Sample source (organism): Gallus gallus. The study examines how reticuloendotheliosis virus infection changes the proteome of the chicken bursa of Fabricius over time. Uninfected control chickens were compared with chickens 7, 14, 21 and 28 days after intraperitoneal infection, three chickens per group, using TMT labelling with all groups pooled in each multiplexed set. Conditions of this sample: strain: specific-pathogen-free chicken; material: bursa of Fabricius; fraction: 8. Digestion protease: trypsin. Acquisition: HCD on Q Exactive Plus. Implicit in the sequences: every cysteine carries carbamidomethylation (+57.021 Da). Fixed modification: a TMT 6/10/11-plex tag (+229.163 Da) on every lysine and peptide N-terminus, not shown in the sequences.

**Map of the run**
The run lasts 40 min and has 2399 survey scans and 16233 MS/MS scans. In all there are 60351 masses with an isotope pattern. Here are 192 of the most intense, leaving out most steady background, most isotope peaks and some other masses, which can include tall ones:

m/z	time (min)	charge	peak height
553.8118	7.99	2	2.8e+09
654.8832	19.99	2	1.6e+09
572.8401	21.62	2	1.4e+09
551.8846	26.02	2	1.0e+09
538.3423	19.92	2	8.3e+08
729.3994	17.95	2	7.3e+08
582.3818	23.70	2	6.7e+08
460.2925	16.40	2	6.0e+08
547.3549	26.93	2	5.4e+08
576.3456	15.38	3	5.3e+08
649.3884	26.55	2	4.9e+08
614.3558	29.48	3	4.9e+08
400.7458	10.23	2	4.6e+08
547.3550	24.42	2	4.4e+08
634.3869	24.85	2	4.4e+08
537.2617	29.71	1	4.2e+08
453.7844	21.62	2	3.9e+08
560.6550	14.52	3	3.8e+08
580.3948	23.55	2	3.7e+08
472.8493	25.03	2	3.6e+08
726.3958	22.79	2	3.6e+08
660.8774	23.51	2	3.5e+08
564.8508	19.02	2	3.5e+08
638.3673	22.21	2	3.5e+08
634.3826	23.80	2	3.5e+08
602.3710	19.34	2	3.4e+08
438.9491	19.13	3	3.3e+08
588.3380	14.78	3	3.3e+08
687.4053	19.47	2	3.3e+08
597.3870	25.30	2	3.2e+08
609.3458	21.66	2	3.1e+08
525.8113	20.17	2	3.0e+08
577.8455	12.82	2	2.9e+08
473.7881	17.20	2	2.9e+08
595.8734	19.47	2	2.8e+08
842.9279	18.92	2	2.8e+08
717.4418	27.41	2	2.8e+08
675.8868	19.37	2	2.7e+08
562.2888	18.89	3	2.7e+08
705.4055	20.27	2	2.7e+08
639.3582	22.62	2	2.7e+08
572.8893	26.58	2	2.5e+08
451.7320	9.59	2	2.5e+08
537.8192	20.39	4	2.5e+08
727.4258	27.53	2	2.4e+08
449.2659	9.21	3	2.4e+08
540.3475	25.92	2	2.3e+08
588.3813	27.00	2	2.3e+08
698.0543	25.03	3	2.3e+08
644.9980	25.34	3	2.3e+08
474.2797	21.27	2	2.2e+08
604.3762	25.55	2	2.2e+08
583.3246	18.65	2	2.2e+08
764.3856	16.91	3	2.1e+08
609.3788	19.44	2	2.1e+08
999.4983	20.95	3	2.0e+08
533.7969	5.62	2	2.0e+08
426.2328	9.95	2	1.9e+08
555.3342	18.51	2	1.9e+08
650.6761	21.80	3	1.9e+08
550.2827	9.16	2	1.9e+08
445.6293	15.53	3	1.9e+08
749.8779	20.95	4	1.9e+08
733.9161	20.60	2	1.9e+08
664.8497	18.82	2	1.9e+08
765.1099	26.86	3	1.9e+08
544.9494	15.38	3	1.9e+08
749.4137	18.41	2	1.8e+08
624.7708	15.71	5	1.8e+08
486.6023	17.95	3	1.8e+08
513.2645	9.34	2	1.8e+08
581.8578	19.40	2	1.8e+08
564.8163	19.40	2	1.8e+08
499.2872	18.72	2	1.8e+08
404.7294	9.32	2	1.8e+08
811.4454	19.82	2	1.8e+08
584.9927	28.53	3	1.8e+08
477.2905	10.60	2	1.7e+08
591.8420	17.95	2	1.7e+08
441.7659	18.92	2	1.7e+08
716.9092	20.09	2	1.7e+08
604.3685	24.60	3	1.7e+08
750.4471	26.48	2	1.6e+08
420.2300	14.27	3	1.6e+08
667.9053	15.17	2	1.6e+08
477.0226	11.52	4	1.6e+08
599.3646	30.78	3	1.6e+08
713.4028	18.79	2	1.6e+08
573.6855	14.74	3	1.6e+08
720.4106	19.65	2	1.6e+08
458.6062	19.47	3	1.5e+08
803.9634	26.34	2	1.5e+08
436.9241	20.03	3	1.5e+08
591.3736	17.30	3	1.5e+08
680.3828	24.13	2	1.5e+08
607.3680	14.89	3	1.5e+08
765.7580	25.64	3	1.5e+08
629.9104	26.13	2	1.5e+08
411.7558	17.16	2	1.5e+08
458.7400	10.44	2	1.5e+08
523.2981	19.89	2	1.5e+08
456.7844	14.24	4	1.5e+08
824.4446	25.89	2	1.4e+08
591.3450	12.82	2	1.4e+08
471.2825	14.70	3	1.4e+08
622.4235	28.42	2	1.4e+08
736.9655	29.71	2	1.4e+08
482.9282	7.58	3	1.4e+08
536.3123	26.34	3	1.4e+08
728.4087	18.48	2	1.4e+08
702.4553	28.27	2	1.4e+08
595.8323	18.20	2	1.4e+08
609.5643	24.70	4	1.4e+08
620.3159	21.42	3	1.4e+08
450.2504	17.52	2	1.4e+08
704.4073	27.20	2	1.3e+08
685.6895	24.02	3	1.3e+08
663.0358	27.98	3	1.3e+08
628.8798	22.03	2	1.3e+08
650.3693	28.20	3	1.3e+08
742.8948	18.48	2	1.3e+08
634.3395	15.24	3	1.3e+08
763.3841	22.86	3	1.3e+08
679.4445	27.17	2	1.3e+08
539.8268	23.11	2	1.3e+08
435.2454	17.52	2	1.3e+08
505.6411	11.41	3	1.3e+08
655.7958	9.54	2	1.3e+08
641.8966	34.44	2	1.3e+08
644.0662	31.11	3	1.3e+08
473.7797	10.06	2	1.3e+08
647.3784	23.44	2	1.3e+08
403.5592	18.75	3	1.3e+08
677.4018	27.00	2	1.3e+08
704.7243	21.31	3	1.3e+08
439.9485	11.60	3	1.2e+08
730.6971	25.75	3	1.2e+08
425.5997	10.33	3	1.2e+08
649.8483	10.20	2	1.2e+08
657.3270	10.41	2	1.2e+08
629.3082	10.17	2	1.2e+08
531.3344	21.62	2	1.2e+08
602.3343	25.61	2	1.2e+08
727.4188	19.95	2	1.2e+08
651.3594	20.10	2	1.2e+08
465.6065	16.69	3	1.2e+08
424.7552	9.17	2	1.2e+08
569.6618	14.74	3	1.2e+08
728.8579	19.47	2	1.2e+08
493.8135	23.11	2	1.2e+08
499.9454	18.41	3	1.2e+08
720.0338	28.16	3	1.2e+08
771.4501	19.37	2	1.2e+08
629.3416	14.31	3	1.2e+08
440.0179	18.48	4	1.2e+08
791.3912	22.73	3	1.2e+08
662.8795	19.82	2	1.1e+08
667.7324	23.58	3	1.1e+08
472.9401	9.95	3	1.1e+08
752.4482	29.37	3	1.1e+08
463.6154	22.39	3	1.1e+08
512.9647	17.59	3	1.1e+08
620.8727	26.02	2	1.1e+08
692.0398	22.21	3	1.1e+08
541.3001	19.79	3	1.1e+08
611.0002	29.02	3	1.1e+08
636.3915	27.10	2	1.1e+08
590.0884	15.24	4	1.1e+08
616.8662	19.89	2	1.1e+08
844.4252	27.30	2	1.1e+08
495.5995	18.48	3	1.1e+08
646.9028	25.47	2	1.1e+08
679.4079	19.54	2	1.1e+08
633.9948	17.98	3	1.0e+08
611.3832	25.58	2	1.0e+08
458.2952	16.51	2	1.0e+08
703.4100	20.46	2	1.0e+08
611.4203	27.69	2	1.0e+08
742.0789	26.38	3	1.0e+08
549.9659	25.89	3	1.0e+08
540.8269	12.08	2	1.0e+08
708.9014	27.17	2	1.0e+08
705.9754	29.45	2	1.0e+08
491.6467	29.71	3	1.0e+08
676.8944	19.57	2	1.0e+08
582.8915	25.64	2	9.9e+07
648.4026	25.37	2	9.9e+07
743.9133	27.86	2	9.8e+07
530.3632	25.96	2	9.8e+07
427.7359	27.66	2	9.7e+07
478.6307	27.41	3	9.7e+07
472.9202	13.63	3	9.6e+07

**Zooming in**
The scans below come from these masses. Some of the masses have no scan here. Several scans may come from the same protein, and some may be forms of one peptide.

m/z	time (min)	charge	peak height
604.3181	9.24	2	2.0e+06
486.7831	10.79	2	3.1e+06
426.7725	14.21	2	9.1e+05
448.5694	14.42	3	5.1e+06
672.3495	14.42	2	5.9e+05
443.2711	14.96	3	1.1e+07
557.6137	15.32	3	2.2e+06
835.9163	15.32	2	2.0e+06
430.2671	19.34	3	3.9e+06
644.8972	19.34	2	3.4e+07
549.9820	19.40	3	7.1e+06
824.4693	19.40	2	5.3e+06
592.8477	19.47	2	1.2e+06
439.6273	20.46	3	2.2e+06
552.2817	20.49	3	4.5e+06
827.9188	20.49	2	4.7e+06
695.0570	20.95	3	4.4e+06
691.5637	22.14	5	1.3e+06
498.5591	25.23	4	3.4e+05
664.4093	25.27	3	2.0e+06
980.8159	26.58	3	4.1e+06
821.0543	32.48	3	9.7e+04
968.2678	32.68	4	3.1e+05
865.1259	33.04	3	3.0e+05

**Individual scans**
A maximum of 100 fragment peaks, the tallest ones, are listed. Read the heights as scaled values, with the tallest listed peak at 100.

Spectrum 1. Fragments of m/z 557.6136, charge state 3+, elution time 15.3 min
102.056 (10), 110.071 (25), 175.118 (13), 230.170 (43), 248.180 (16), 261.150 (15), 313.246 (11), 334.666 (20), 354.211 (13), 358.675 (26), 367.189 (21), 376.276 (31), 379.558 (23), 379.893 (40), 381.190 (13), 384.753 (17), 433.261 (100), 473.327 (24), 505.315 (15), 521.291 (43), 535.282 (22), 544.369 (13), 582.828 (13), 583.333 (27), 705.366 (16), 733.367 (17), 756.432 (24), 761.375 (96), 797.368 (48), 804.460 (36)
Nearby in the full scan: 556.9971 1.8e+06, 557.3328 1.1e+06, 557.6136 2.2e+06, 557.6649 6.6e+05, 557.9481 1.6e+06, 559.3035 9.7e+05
Sequences that fit:
#1 YQM[Oxidation]EIPETATSR 90%
Assigned peaks:
y1 175.118
y5 535.282
y7 761.375
y7^2 381.190
b2 521.291
b4 797.368
b4-CH4SO 733.367
imm. E 102.056
whole tag 230.170

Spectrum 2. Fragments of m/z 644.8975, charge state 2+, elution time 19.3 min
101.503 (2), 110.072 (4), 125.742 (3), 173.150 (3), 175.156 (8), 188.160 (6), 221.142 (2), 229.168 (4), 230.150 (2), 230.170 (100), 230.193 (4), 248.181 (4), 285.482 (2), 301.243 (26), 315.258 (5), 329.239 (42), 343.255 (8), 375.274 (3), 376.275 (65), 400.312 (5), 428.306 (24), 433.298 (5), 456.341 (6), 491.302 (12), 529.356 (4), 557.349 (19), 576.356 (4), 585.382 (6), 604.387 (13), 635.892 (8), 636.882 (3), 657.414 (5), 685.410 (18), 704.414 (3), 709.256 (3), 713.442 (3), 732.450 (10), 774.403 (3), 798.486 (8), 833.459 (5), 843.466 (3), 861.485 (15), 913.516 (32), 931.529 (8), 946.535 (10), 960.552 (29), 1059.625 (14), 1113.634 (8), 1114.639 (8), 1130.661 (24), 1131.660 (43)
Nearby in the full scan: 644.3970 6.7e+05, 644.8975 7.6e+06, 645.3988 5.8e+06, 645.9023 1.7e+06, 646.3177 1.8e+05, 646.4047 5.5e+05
Sequences that fit:
#1 VVEQLDK 99%
Assigned peaks:
y1 376.275
y2 491.302
y3 604.387
y4 732.450
y5 861.485
y6 960.552
b1 329.239
b2 428.306
b3 557.349
b4 685.410
b5 798.486
b6 913.516
y5-H2O 843.466
a1 301.243
a2 400.312
a3 529.356
a4 657.414
precursor-H2O^2 635.892
whole tag 230.170

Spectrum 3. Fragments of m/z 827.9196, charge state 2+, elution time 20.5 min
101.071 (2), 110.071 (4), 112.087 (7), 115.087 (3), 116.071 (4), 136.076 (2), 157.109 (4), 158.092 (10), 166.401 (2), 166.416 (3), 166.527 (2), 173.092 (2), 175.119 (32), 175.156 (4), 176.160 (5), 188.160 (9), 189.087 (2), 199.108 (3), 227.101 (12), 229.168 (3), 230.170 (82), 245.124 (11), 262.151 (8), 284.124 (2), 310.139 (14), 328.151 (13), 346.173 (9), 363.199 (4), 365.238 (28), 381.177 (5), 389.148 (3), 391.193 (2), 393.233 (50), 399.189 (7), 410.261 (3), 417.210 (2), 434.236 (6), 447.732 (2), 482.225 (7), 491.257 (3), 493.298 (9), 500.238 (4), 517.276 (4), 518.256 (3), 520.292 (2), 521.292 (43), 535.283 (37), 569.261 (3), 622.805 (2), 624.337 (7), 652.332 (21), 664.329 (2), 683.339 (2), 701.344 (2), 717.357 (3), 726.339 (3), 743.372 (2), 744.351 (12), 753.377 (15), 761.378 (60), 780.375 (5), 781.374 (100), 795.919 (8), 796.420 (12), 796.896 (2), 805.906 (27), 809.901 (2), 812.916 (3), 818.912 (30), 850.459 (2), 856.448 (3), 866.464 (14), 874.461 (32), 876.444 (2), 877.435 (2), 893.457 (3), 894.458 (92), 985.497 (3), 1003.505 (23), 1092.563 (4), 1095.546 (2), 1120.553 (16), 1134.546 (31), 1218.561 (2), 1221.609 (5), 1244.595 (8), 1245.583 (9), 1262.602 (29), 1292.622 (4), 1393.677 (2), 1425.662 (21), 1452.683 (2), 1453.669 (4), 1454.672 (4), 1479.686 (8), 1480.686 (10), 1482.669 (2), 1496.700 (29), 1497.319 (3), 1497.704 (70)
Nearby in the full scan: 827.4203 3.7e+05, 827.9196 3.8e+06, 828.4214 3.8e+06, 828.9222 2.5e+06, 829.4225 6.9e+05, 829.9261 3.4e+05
Relative to scan 1, the neutral mass is about 15.99 Da lighter. The peaks in common include that scan's b2, y1, y5 and y7. Moved by the same mass: scan 1's b4 to 781.374.
Sequences that fit:
#1 YQMEIPETATSR 99%
Assigned peaks:
y1 175.119
y2 262.151
y3 363.199
y4 434.236
y5 535.283
y6 664.329
y7 761.378
y8 874.461
y9 1003.505
y10 1134.546
y11 1262.602
b1 393.233
b2 521.292
b3 652.332
b4 781.374
b5 894.458
b7 1120.553
b8 1221.609
b10 1393.677
y1-H2O 157.109
y1-NH3 158.092
y2-NH3 245.124
y3-NH3 346.173
y4-NH3 417.210
y5-H2O 517.276
y5-NH3 518.256
y7-H2O 743.372
y7-NH3 744.351
y8-H2O 856.448
y9-H2O 985.497
y11-H2O 1244.595
y11-NH3 1245.583
y11-H2O^2 622.805
b5-H2O 876.444
b5-NH3 877.435
a1 365.238
a2 493.298
a3 624.337
a4 753.377
a5 866.464
a7 1092.563
precursor-H2O^2 818.912
TA internal 173.092
TS internal 189.087
PE-CO internal 199.108
PE internal 227.101
PET-H2O internal 310.139
PET internal 328.151
QME internal 389.148
PETA internal 399.189
PETAT internal 500.238
imm. Q 101.071
imm. R-NH3 112.087
imm. Y 136.076
whole tag 230.170

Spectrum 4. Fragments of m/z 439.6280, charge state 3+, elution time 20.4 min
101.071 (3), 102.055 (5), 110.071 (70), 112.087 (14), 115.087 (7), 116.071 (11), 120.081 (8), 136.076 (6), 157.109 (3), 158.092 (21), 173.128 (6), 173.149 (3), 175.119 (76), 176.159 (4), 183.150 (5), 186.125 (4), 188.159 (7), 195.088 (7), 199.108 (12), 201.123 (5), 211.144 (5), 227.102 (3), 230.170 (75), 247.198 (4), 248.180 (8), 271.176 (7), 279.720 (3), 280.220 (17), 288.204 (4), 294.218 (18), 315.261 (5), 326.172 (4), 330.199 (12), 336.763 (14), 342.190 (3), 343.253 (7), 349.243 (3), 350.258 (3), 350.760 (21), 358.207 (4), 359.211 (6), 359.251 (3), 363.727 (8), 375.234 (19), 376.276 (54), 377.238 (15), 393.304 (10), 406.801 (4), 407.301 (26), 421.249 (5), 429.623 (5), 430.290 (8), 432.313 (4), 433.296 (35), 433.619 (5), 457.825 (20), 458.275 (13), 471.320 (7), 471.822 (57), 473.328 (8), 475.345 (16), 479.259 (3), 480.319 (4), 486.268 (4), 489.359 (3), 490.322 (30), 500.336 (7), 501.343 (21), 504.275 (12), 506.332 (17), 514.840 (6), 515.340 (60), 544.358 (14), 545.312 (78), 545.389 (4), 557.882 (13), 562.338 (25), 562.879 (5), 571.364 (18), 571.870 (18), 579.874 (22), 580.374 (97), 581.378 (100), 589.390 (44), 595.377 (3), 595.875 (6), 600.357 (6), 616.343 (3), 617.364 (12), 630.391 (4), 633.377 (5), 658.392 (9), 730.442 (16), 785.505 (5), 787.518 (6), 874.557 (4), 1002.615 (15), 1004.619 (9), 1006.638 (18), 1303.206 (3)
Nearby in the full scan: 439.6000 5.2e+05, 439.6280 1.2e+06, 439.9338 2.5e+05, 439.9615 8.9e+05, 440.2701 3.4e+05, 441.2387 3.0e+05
Sequences that fit:
#1 KLLESLR 99%
Assigned peaks:
y1 175.119
y2 288.204
y3 375.234
y4 504.275
y5 617.364
y6 730.442
b1^2 294.218
b2^2 350.760
b3^2 407.301
b4^2 471.822
b5^2 515.340
b6^2 571.870
y1-H2O 157.109
y1-NH3 158.092
y2-NH3 271.176
y3-NH3 358.207
y4-H2O 486.268
b5-H2O^2 506.332
b6-H2O^2 562.879
precursor-H2O^3 433.619
imm. E 102.055
imm. R-NH3 112.087
whole tag 230.170

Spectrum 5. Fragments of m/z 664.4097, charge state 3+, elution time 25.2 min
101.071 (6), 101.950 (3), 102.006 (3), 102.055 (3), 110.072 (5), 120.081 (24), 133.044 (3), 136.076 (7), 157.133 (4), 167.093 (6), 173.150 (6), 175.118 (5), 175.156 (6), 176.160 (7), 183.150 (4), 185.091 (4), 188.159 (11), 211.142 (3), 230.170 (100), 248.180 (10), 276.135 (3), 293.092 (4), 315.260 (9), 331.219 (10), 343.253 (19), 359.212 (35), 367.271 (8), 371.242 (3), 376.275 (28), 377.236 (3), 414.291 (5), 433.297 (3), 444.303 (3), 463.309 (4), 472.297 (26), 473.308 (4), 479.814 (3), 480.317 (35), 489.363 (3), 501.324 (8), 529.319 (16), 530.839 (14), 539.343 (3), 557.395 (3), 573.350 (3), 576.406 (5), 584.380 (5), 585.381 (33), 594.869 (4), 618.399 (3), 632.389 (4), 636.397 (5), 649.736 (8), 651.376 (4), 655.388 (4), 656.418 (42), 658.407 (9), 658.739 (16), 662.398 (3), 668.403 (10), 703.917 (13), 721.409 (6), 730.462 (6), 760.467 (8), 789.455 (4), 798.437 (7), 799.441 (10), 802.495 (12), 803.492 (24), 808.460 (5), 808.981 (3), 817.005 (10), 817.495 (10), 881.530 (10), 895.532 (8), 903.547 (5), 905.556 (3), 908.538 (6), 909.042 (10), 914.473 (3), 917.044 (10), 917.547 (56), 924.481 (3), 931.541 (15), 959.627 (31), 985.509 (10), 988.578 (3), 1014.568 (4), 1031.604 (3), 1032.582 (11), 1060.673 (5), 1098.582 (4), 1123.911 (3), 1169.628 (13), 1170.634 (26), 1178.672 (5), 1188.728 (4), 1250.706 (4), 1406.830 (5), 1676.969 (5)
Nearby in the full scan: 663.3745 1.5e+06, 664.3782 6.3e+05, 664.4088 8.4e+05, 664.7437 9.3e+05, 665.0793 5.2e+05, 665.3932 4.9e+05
Sequences that fit:
#1 ELLAFQTPEKK 99%
Assigned peaks:
y1 376.275
y2^2 367.271
y4 959.627
y4^2 480.317
y5 1060.673
y5^2 530.839
y6 1188.728
y6^2 594.869
y7^2 668.403
y8 1406.830
y8^2 703.917
y9^2 760.467
y10^2 817.005
b1 359.212
b2 472.297
b3 585.381
b4 656.418
b5 803.492
b6 931.541
b7 1032.582
b7-H2O 1014.568
a1 331.219
a2 444.303
a6 903.547
precursor-H2O^3 658.407
precursor-NH3^3 658.739
FQ internal 276.135
imm. Q 101.071
imm. E 102.055
imm. F 120.081
whole tag 230.170

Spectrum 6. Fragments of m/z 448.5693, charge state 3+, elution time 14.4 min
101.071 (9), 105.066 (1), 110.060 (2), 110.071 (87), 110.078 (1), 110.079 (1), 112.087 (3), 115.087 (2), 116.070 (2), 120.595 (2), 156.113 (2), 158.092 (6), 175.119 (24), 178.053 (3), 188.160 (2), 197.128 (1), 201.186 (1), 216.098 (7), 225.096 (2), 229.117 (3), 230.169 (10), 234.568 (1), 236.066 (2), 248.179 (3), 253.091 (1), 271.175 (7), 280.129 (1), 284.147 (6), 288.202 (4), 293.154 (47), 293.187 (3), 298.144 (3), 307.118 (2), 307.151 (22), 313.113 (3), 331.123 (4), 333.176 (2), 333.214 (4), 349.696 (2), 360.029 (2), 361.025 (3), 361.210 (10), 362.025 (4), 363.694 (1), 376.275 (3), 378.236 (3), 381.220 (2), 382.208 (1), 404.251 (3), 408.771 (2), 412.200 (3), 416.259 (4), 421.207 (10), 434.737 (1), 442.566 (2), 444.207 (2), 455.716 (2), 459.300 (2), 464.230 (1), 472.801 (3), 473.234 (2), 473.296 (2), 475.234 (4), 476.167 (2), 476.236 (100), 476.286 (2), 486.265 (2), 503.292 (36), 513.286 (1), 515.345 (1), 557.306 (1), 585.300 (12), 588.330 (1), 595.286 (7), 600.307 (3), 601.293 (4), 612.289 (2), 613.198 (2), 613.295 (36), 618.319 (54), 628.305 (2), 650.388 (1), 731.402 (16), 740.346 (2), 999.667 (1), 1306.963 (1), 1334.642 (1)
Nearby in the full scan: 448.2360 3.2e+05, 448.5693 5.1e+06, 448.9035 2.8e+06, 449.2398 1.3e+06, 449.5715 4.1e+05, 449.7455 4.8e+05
Sequences that fit:
#1 MDHLDSQIR 99%
Assigned peaks:
y1 175.119
y2 288.202
y3 416.259
y4 503.292
y5 618.319
y6 731.402
y7^2 434.737
b1 361.210
b2 476.236
b3 613.295
b3^2 307.151
b4^2 363.694
b5^2 421.207
y1-NH3 158.092
y2-NH3 271.175
y4-NH3 486.265
y5-H2O 600.307
y5-NH3 601.293
b3-H2O 595.286
b3-H2O^2 298.144
b5-H2O^2 412.200
b6-H2O^2 455.716
a1 333.214
precursor-H2O^3 442.566
SQ internal 216.098
DH-CO internal 225.096
LD internal 229.117
DH internal 253.091
DSQ-H2O internal 313.113
DSQ internal 331.123
LDSQ internal 444.207
imm. Q 101.071
imm. H 110.071
imm. R-NH3 112.087
whole tag 230.169

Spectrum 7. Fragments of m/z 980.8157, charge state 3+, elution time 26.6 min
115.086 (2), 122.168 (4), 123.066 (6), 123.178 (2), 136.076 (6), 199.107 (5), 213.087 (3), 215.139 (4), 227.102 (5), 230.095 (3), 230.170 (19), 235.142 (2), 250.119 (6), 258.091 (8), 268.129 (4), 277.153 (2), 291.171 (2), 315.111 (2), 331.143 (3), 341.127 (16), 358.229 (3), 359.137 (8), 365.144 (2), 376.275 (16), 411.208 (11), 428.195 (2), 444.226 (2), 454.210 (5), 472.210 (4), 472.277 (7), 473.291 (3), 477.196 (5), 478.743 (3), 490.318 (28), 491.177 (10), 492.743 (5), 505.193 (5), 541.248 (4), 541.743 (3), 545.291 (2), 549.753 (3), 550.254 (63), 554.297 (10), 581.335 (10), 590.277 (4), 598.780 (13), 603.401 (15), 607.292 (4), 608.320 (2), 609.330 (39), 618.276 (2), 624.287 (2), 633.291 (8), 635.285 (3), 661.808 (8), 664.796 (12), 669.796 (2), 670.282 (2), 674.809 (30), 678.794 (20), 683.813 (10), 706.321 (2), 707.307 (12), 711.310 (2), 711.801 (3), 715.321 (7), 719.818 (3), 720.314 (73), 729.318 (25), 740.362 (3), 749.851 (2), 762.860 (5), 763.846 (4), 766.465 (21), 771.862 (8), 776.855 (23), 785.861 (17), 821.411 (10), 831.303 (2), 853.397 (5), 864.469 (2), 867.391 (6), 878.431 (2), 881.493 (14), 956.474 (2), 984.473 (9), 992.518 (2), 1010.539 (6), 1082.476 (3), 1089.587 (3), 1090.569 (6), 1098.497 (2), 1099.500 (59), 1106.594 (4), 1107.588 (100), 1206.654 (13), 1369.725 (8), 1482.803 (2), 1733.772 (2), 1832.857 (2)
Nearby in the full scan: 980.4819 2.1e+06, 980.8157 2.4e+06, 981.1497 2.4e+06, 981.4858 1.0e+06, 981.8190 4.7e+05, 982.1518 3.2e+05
Sequences that fit:
#1 QNHPDYDPCTLYVPEDYLNK as its M+1 isotope 99%
Assigned peaks:
y1 376.275
y2 490.318
y3 603.401
y4 766.465
y5 881.493
y6 1010.539
y7 1107.588
y7^2 554.297
y8 1206.654
y9 1369.725
y10 1482.803
b1 358.229
b3 609.330
b5 821.411
b5^2 411.208
b6 984.473
b6^2 492.743
b7 1099.500
b7^2 550.254
b8^2 598.780
b9^2 678.794
b10^2 729.318
b11^2 785.861
b12 1733.772
b12^2 867.391
b13 1832.857
y2-NH3 473.291
y5-NH3 864.469
y6-H2O 992.518
y7-NH3 1090.569
y7-H2O^2 545.291
b7-NH3 1082.476
b7-H2O^2 541.248
b7-NH3^2 541.743
b9-H2O^2 669.796
b9-NH3^2 670.282
b10-H2O^2 720.314
b11-H2O^2 776.855
a3 581.335
a6 956.474
PE-CO internal 199.107
PD internal 213.087
TL internal 215.139
PE internal 227.102
PC-CO internal 230.095
PC internal 258.091
LY internal 277.153
PCT-H2O internal 341.127
PCT internal 359.137
PDYD internal 491.177
PEDY internal 505.193
PEDYL internal 618.276
PCTLY internal 635.285
imm. Y 136.076
whole tag 230.170

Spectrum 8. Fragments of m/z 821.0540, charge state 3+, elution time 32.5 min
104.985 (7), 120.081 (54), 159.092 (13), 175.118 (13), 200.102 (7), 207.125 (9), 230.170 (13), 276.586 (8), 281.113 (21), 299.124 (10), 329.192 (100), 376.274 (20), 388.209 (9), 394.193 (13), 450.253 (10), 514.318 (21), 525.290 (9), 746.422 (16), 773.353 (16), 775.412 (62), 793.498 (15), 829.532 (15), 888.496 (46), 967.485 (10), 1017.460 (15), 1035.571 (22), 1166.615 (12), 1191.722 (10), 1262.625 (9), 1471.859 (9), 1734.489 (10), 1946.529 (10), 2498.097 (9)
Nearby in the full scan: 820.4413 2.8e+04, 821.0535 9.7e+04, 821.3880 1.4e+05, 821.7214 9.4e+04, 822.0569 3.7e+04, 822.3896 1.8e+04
Sequences that fit:
#1 GYPLDLFMAQCYGNASDPGR 90%
Assigned peaks:
y1 175.118
y3 329.192
y8 773.353
b2 450.253
b5 775.412
b6 888.496
b7 1035.571
b8 1166.615
AQ internal 200.102
imm. F 120.081
whole tag 230.170

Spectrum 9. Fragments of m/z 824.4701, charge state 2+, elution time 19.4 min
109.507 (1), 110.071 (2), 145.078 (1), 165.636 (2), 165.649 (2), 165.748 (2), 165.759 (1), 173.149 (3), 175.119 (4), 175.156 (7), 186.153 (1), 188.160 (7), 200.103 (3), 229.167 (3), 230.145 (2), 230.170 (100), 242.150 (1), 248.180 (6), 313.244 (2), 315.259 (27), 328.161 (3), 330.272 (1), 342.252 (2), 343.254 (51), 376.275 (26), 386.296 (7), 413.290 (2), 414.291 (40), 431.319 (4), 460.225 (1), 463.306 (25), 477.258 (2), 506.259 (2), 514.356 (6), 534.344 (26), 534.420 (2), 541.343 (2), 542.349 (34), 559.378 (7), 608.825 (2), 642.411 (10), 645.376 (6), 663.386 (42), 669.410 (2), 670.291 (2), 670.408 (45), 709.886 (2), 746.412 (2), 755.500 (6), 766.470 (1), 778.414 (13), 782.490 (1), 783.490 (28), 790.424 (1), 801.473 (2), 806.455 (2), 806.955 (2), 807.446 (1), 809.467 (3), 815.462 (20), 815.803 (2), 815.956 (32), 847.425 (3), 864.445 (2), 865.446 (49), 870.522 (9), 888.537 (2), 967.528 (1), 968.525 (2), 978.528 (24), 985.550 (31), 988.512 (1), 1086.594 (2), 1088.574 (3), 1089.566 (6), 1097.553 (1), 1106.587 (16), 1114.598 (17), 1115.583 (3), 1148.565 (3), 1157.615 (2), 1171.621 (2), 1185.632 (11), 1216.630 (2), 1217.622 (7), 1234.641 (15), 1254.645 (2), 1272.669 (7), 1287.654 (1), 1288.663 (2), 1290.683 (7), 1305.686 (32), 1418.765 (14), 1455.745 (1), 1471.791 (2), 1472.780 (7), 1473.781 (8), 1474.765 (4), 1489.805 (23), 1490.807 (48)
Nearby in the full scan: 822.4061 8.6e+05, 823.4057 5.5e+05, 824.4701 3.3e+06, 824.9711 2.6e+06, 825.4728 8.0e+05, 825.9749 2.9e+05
Sequences that fit:
#1 LAQQISDEASK 99%
Assigned peaks:
y1 376.275
y2 463.306
y3 534.344
y4 663.386
y5 778.414
y6 865.446
y7 978.528
y8 1106.587
y9 1234.641
y10 1305.686
b1 343.254
b2 414.291
b3 542.349
b4 670.408
b5 783.490
b6 870.522
b7 985.550
b8 1114.598
b9 1185.632
b10 1272.669
y4-H2O 645.376
y8-H2O 1088.574
y8-NH3 1089.566
y9-H2O 1216.630
y9-NH3 1217.622
y9-H2O^2 608.825
y10-NH3 1288.663
b5-NH3 766.470
b7-NH3 968.525
b10-H2O 1254.645
a1 315.259
a2 386.296
a3 514.356
a4 642.411
a5 755.500
a8 1086.594
precursor-H2O^2 815.462
precursor-NH3^2 815.956
AQ internal 200.103
QI internal 242.150
AQQ internal 328.161
whole tag 230.170

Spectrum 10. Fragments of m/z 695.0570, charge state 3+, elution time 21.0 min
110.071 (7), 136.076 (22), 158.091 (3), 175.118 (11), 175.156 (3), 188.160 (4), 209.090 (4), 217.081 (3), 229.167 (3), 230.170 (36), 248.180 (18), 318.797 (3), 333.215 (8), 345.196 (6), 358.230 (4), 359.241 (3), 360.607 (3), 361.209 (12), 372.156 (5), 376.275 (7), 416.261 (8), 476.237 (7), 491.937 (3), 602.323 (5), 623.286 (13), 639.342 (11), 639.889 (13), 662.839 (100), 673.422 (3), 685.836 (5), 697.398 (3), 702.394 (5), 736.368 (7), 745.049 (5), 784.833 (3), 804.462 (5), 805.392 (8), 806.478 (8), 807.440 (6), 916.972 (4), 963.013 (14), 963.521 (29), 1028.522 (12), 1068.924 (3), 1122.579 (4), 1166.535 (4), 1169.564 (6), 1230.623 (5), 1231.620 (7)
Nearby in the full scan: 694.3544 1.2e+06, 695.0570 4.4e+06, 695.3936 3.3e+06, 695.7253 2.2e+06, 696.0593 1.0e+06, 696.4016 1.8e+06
Sequences that fit:
#1 MDTIDKDSELTK 99%
Assigned peaks:
y1 376.275
y5 806.478
y7^2 639.889
y8^2 697.398
y10^2 804.462
b1 361.209
b2 476.237
b5 805.392
b7^2 639.342
a1 333.215
whole tag 230.170

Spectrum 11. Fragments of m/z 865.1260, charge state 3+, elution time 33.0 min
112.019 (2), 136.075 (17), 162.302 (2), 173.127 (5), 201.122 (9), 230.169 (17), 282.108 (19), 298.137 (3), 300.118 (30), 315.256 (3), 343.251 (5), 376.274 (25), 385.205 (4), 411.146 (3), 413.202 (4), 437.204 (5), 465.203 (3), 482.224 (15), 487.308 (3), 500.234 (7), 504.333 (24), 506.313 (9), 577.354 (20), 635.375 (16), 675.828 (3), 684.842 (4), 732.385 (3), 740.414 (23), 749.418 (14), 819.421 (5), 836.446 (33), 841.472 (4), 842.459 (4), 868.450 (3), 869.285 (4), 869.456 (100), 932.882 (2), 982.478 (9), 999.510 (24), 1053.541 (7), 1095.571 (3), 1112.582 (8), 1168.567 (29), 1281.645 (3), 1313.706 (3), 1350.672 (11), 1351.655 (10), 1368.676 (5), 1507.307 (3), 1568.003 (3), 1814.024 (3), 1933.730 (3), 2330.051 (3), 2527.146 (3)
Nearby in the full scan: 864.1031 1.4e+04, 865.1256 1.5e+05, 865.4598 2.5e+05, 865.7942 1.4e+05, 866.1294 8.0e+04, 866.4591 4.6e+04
Sequences that fit:
#1 LYAYEPSDISLLYSNMQK 99%
Assigned peaks:
y1 376.274
y2 504.333
y3 635.375
y4 749.418
y5 836.446
y6 999.510
y7 1112.582
b1 343.251
b2 506.313
b3 577.354
b4 740.414
b5 869.456
b7 1053.541
b8 1168.567
b9 1281.645
b10 1368.676
y2-NH3 487.308
y4-NH3 732.385
y5-NH3 819.421
y6-NH3 982.478
y7-NH3 1095.571
b10-H2O 1350.672
a1 315.256
IS-CO internal 173.127
IS internal 201.122
PSD-H2O internal 282.108
PSD internal 300.118
PSDI internal 413.202
PSDIS internal 500.234
imm. Y 136.075
whole tag 230.169

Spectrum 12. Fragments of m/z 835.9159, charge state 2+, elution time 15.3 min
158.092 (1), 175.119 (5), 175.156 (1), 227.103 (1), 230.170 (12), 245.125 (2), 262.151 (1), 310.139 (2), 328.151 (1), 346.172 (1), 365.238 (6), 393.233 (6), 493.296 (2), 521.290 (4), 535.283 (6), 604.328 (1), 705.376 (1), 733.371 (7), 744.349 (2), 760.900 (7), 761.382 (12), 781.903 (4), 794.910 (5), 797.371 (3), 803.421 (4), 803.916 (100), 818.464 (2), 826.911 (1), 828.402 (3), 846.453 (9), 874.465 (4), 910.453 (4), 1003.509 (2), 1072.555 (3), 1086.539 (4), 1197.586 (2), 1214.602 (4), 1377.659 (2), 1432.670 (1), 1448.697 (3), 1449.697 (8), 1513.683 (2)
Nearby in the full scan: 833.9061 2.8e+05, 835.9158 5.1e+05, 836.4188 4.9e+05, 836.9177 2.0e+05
Same neutral mass as scan 1, in a different charge state and at about the same time. Shared peaks include that scan's b2, b4, y1, y5 and y7.
Sequences that fit:
#1 YQM[Oxidation]EIPETATSR 99%
Assigned peaks:
y1 175.119
y2 262.151
y5 535.283
y7 761.382
y8 874.465
y9 1003.509
b1 393.233
b2 521.290
b4 797.371
b5 910.453
y1-NH3 158.092
y2-NH3 245.125
y3-NH3 346.172
y7-NH3 744.349
y10-CH4SO 1086.539
y11-CH4SO 1214.602
b3-CH4SO 604.328
b4-CH4SO 733.371
b5-CH4SO 846.453
b7-CH4SO 1072.555
a1 365.238
a2 493.296
precursor-CH4SO^2 803.916
precursor-H2O^2 826.911
PET-H2O internal 310.139
PET internal 328.151
whole tag 230.170

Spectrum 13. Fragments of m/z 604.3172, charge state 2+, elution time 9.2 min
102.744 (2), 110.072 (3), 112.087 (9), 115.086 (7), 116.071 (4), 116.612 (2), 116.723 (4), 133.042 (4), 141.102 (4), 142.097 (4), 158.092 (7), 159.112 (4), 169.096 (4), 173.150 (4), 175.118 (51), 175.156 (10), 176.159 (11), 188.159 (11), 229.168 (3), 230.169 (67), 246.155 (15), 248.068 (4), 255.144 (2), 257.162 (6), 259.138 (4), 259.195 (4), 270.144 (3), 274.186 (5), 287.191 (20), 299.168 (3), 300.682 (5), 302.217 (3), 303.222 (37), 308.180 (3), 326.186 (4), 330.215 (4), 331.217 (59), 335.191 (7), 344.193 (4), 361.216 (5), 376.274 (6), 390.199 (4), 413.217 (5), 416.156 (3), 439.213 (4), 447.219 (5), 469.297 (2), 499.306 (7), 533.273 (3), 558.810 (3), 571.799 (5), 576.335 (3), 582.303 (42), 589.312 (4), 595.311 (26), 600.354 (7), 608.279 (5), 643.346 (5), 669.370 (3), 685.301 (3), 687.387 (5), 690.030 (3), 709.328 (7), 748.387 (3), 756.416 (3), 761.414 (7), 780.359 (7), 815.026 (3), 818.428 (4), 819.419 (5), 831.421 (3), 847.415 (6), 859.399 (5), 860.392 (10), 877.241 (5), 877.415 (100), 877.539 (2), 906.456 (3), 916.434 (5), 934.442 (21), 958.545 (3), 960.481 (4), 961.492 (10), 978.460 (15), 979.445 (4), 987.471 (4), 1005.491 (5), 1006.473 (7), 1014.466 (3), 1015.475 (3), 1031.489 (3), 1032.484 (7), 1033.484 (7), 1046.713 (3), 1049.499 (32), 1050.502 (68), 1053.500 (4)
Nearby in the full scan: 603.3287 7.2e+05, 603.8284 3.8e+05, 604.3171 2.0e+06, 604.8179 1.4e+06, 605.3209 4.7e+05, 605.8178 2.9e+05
Sequences that fit:
#1 TPATSCSVR 99%
Assigned peaks:
y1 175.118
y2 274.186
y3 361.216
y5 608.279
y6 709.328
y7 780.359
y8 877.415
y8^2 439.213
b1 331.217
b3 499.306
b4 600.354
b5 687.387
b6 847.415
b7 934.442
y1-NH3 158.092
y2-NH3 257.162
y3-NH3 344.193
y8-H2O 859.399
y8-NH3 860.392
b5-H2O 669.370
b7-H2O 916.434
a1 303.222
a6 819.419
a7 906.456
precursor-H2O^2 595.311
PA-CO internal 141.102
PA internal 169.096
SC internal 248.068
PAT internal 270.144
imm. R-NH3 112.087
imm. C(cam) 133.042
whole tag 230.169

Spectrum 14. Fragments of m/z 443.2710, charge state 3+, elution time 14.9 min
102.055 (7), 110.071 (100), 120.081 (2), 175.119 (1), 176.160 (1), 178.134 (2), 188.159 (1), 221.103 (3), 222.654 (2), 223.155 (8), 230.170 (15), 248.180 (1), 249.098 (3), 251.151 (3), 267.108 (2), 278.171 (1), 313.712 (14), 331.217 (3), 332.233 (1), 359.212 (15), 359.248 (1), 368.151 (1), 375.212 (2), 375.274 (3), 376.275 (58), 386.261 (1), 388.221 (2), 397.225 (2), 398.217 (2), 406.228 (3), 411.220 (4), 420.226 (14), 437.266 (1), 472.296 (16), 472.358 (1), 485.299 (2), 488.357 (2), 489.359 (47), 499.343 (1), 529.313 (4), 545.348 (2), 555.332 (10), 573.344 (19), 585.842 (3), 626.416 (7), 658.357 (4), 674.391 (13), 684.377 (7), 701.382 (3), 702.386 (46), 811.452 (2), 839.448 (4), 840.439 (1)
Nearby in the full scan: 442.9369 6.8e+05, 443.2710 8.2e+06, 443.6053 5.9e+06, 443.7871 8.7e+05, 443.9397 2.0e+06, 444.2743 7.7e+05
Sequences that fit:
#1 EITEHLK 70%
#2 EITEHIK 30%
I/L variants: identical fragment masses.
Assigned peaks, taking the likeliest candidate:
y1 376.275
y2 489.359
y3 626.416
y3^2 313.712
y6^2 485.299
b1 359.212
b2 472.296
b3 573.344
b4 702.386
b5 839.448
b5^2 420.226
y1-NH3 359.248
b3-H2O 555.332
b4-H2O 684.377
b5-H2O^2 411.220
a1 331.217
a3 545.348
a4 674.391
a5 811.452
precursor-H2O^3 437.266
HL-CO internal 223.155
EH-H2O internal 249.098
HL internal 251.151
EH internal 267.108
imm. E 102.055
imm. H 110.071
whole tag 230.170

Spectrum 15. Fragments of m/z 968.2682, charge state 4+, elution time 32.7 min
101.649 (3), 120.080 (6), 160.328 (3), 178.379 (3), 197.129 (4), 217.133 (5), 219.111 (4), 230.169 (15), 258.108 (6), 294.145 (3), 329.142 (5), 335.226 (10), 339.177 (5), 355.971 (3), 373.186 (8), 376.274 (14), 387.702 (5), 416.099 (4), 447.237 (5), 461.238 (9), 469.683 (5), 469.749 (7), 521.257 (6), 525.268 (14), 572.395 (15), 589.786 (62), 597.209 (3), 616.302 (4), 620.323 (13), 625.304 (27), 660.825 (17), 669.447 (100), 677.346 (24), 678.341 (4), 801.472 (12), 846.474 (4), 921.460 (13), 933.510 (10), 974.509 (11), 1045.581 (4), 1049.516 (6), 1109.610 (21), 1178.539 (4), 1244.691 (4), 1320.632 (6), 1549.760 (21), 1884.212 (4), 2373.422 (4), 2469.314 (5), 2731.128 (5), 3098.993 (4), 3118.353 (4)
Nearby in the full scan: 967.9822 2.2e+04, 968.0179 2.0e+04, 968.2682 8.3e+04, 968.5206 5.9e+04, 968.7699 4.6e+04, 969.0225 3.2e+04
Sequences that fit:
#1 GSM[Oxidation]VGPFQEAAFALPVSSMDKPVYTDPPVK as its M+1 isotope 90%
Assigned peaks:
y1 376.274
y3 572.395
y4 669.447
y4^2 335.226
y9 1244.691
y10^2 801.472
y16^2 1109.610
b3 521.257
b4 620.323
b5 677.346
b7 921.460
b8 1049.516
b9 1178.539
b11 1320.632
PV internal 197.129
AF internal 219.111
QE internal 258.108
QEA internal 329.142
PFQ internal 373.186
PVYT internal 461.238
imm. F 120.080
whole tag 230.169

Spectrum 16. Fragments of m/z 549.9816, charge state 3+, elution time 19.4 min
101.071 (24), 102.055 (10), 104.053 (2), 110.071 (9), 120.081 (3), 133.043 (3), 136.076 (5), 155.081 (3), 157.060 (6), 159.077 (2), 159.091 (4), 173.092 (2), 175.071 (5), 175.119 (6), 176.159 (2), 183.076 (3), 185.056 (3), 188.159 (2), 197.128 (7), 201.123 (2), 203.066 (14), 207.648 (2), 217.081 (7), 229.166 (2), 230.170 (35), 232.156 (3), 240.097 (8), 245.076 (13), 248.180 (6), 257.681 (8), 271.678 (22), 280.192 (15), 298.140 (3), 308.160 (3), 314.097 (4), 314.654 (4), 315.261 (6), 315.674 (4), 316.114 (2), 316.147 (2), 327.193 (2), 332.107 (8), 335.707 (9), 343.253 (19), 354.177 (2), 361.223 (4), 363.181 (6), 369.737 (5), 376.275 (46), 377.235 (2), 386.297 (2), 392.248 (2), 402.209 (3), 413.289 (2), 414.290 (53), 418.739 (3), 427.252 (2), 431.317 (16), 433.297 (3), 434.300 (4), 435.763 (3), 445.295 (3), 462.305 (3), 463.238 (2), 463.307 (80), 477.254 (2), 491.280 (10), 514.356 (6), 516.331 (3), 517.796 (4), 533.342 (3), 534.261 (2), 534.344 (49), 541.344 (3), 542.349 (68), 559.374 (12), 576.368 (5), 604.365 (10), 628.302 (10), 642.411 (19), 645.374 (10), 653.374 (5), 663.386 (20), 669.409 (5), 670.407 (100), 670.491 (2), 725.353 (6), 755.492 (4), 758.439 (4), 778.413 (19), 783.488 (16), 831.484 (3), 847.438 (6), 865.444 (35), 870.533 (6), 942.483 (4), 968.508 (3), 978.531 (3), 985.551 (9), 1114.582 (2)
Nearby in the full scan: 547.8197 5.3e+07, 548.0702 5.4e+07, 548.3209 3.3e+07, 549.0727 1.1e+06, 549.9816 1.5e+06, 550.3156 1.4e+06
Same neutral mass as scan 9, in a different charge state and at about the same time. Shared peaks include scan 9's b8, y1, y2, y3, y4, y5, y6 and y7.
Sequences that fit:
#1 LAQQISDEASK 99%
Assigned peaks:
y1 376.275
y2 463.307
y2^2 232.156
y3 534.344
y4 663.386
y5 778.413
y6 865.444
y7 978.531
b1 343.253
b2 414.290
b3 542.349
b4 670.407
b5 783.488
b7 985.551
b8 1114.582
y2-H2O 445.295
y3-H2O 516.331
y4-H2O 645.374
y6-H2O 847.438
a1 315.261
a2 386.297
a3 514.356
a4 642.411
a5 755.492
AS internal 159.077
SD-CO internal 175.071
SD-H2O internal 185.056
IS internal 201.123
SD internal 203.066
DE-CO internal 217.081
DE internal 245.076
ISD-H2O internal 298.140
SDE-H2O internal 314.097
DEA internal 316.114
ISD internal 316.147
SDE internal 332.107
imm. Q 101.071
imm. E 102.055
whole tag 230.170

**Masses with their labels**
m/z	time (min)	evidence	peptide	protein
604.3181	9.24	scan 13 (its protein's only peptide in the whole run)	TPATSCSVR	PTTG2 (rests on one peptide)
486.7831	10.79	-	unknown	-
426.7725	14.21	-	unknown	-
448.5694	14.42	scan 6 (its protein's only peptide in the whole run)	MDHLDSQIR	BNAS1 (rests on one peptide)
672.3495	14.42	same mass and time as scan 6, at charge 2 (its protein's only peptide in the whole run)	MDHLDSQIR	BNAS1 (rests on one peptide)
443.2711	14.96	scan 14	EITEHLK (I or L uncertain)	MSH6
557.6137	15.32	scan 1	YQM[Oxidation]EIPETATSR	MSH6
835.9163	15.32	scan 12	YQM[Oxidation]EIPETATSR	MSH6
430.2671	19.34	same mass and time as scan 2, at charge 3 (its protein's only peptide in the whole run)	VVEQLDK	BCCIP (rests on one peptide)
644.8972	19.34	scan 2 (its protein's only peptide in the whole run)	VVEQLDK	BCCIP (rests on one peptide)
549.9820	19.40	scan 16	LAQQISDEASK	USP9
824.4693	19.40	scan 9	LAQQISDEASK	USP9
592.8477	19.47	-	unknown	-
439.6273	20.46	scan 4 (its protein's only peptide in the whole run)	KLLESLR	AGT (rests on one peptide)
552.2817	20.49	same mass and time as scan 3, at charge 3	YQMEIPETATSR	MSH6
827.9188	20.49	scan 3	YQMEIPETATSR	MSH6
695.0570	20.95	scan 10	MDTIDKDSELTK	USP9
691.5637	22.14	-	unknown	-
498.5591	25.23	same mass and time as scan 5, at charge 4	ELLAFQTPEKK	USP9
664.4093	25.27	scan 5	ELLAFQTPEKK	USP9
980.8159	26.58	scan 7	QNHPDYDPCTLYVPEDYLNK as its M+1 isotope	MSH6
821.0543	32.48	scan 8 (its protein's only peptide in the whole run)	GYPLDLFMAQCYGNASDPGR	BCKDHA (rests on one peptide)
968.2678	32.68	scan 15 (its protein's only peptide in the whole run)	GSM[Oxidation]VGPFQEAAFALPVSSMDKPVYTDPPVK as its M+1 isotope	PIN4 (rests on one peptide)
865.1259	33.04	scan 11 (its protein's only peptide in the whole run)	LYAYEPSDISLLYSNMQK	AGR2 (rests on one peptide)

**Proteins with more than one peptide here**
- Scans 1, 3, 7, 12 and 14: 3 peptides of DNA mismatch repair protein Msh6 (MSH6, E1BYJ2). These scans cover residues 365-384, 784-790 and 954-965 of its 1337 residues.
- Scans 5, 9, 10 and 16: 3 peptides of ubiquitinyl hydrolase 1 (USP9, E1BWJ5). These scans cover residues 1221-1231, 1436-1446 and 1955-1966 of its 2552 residues.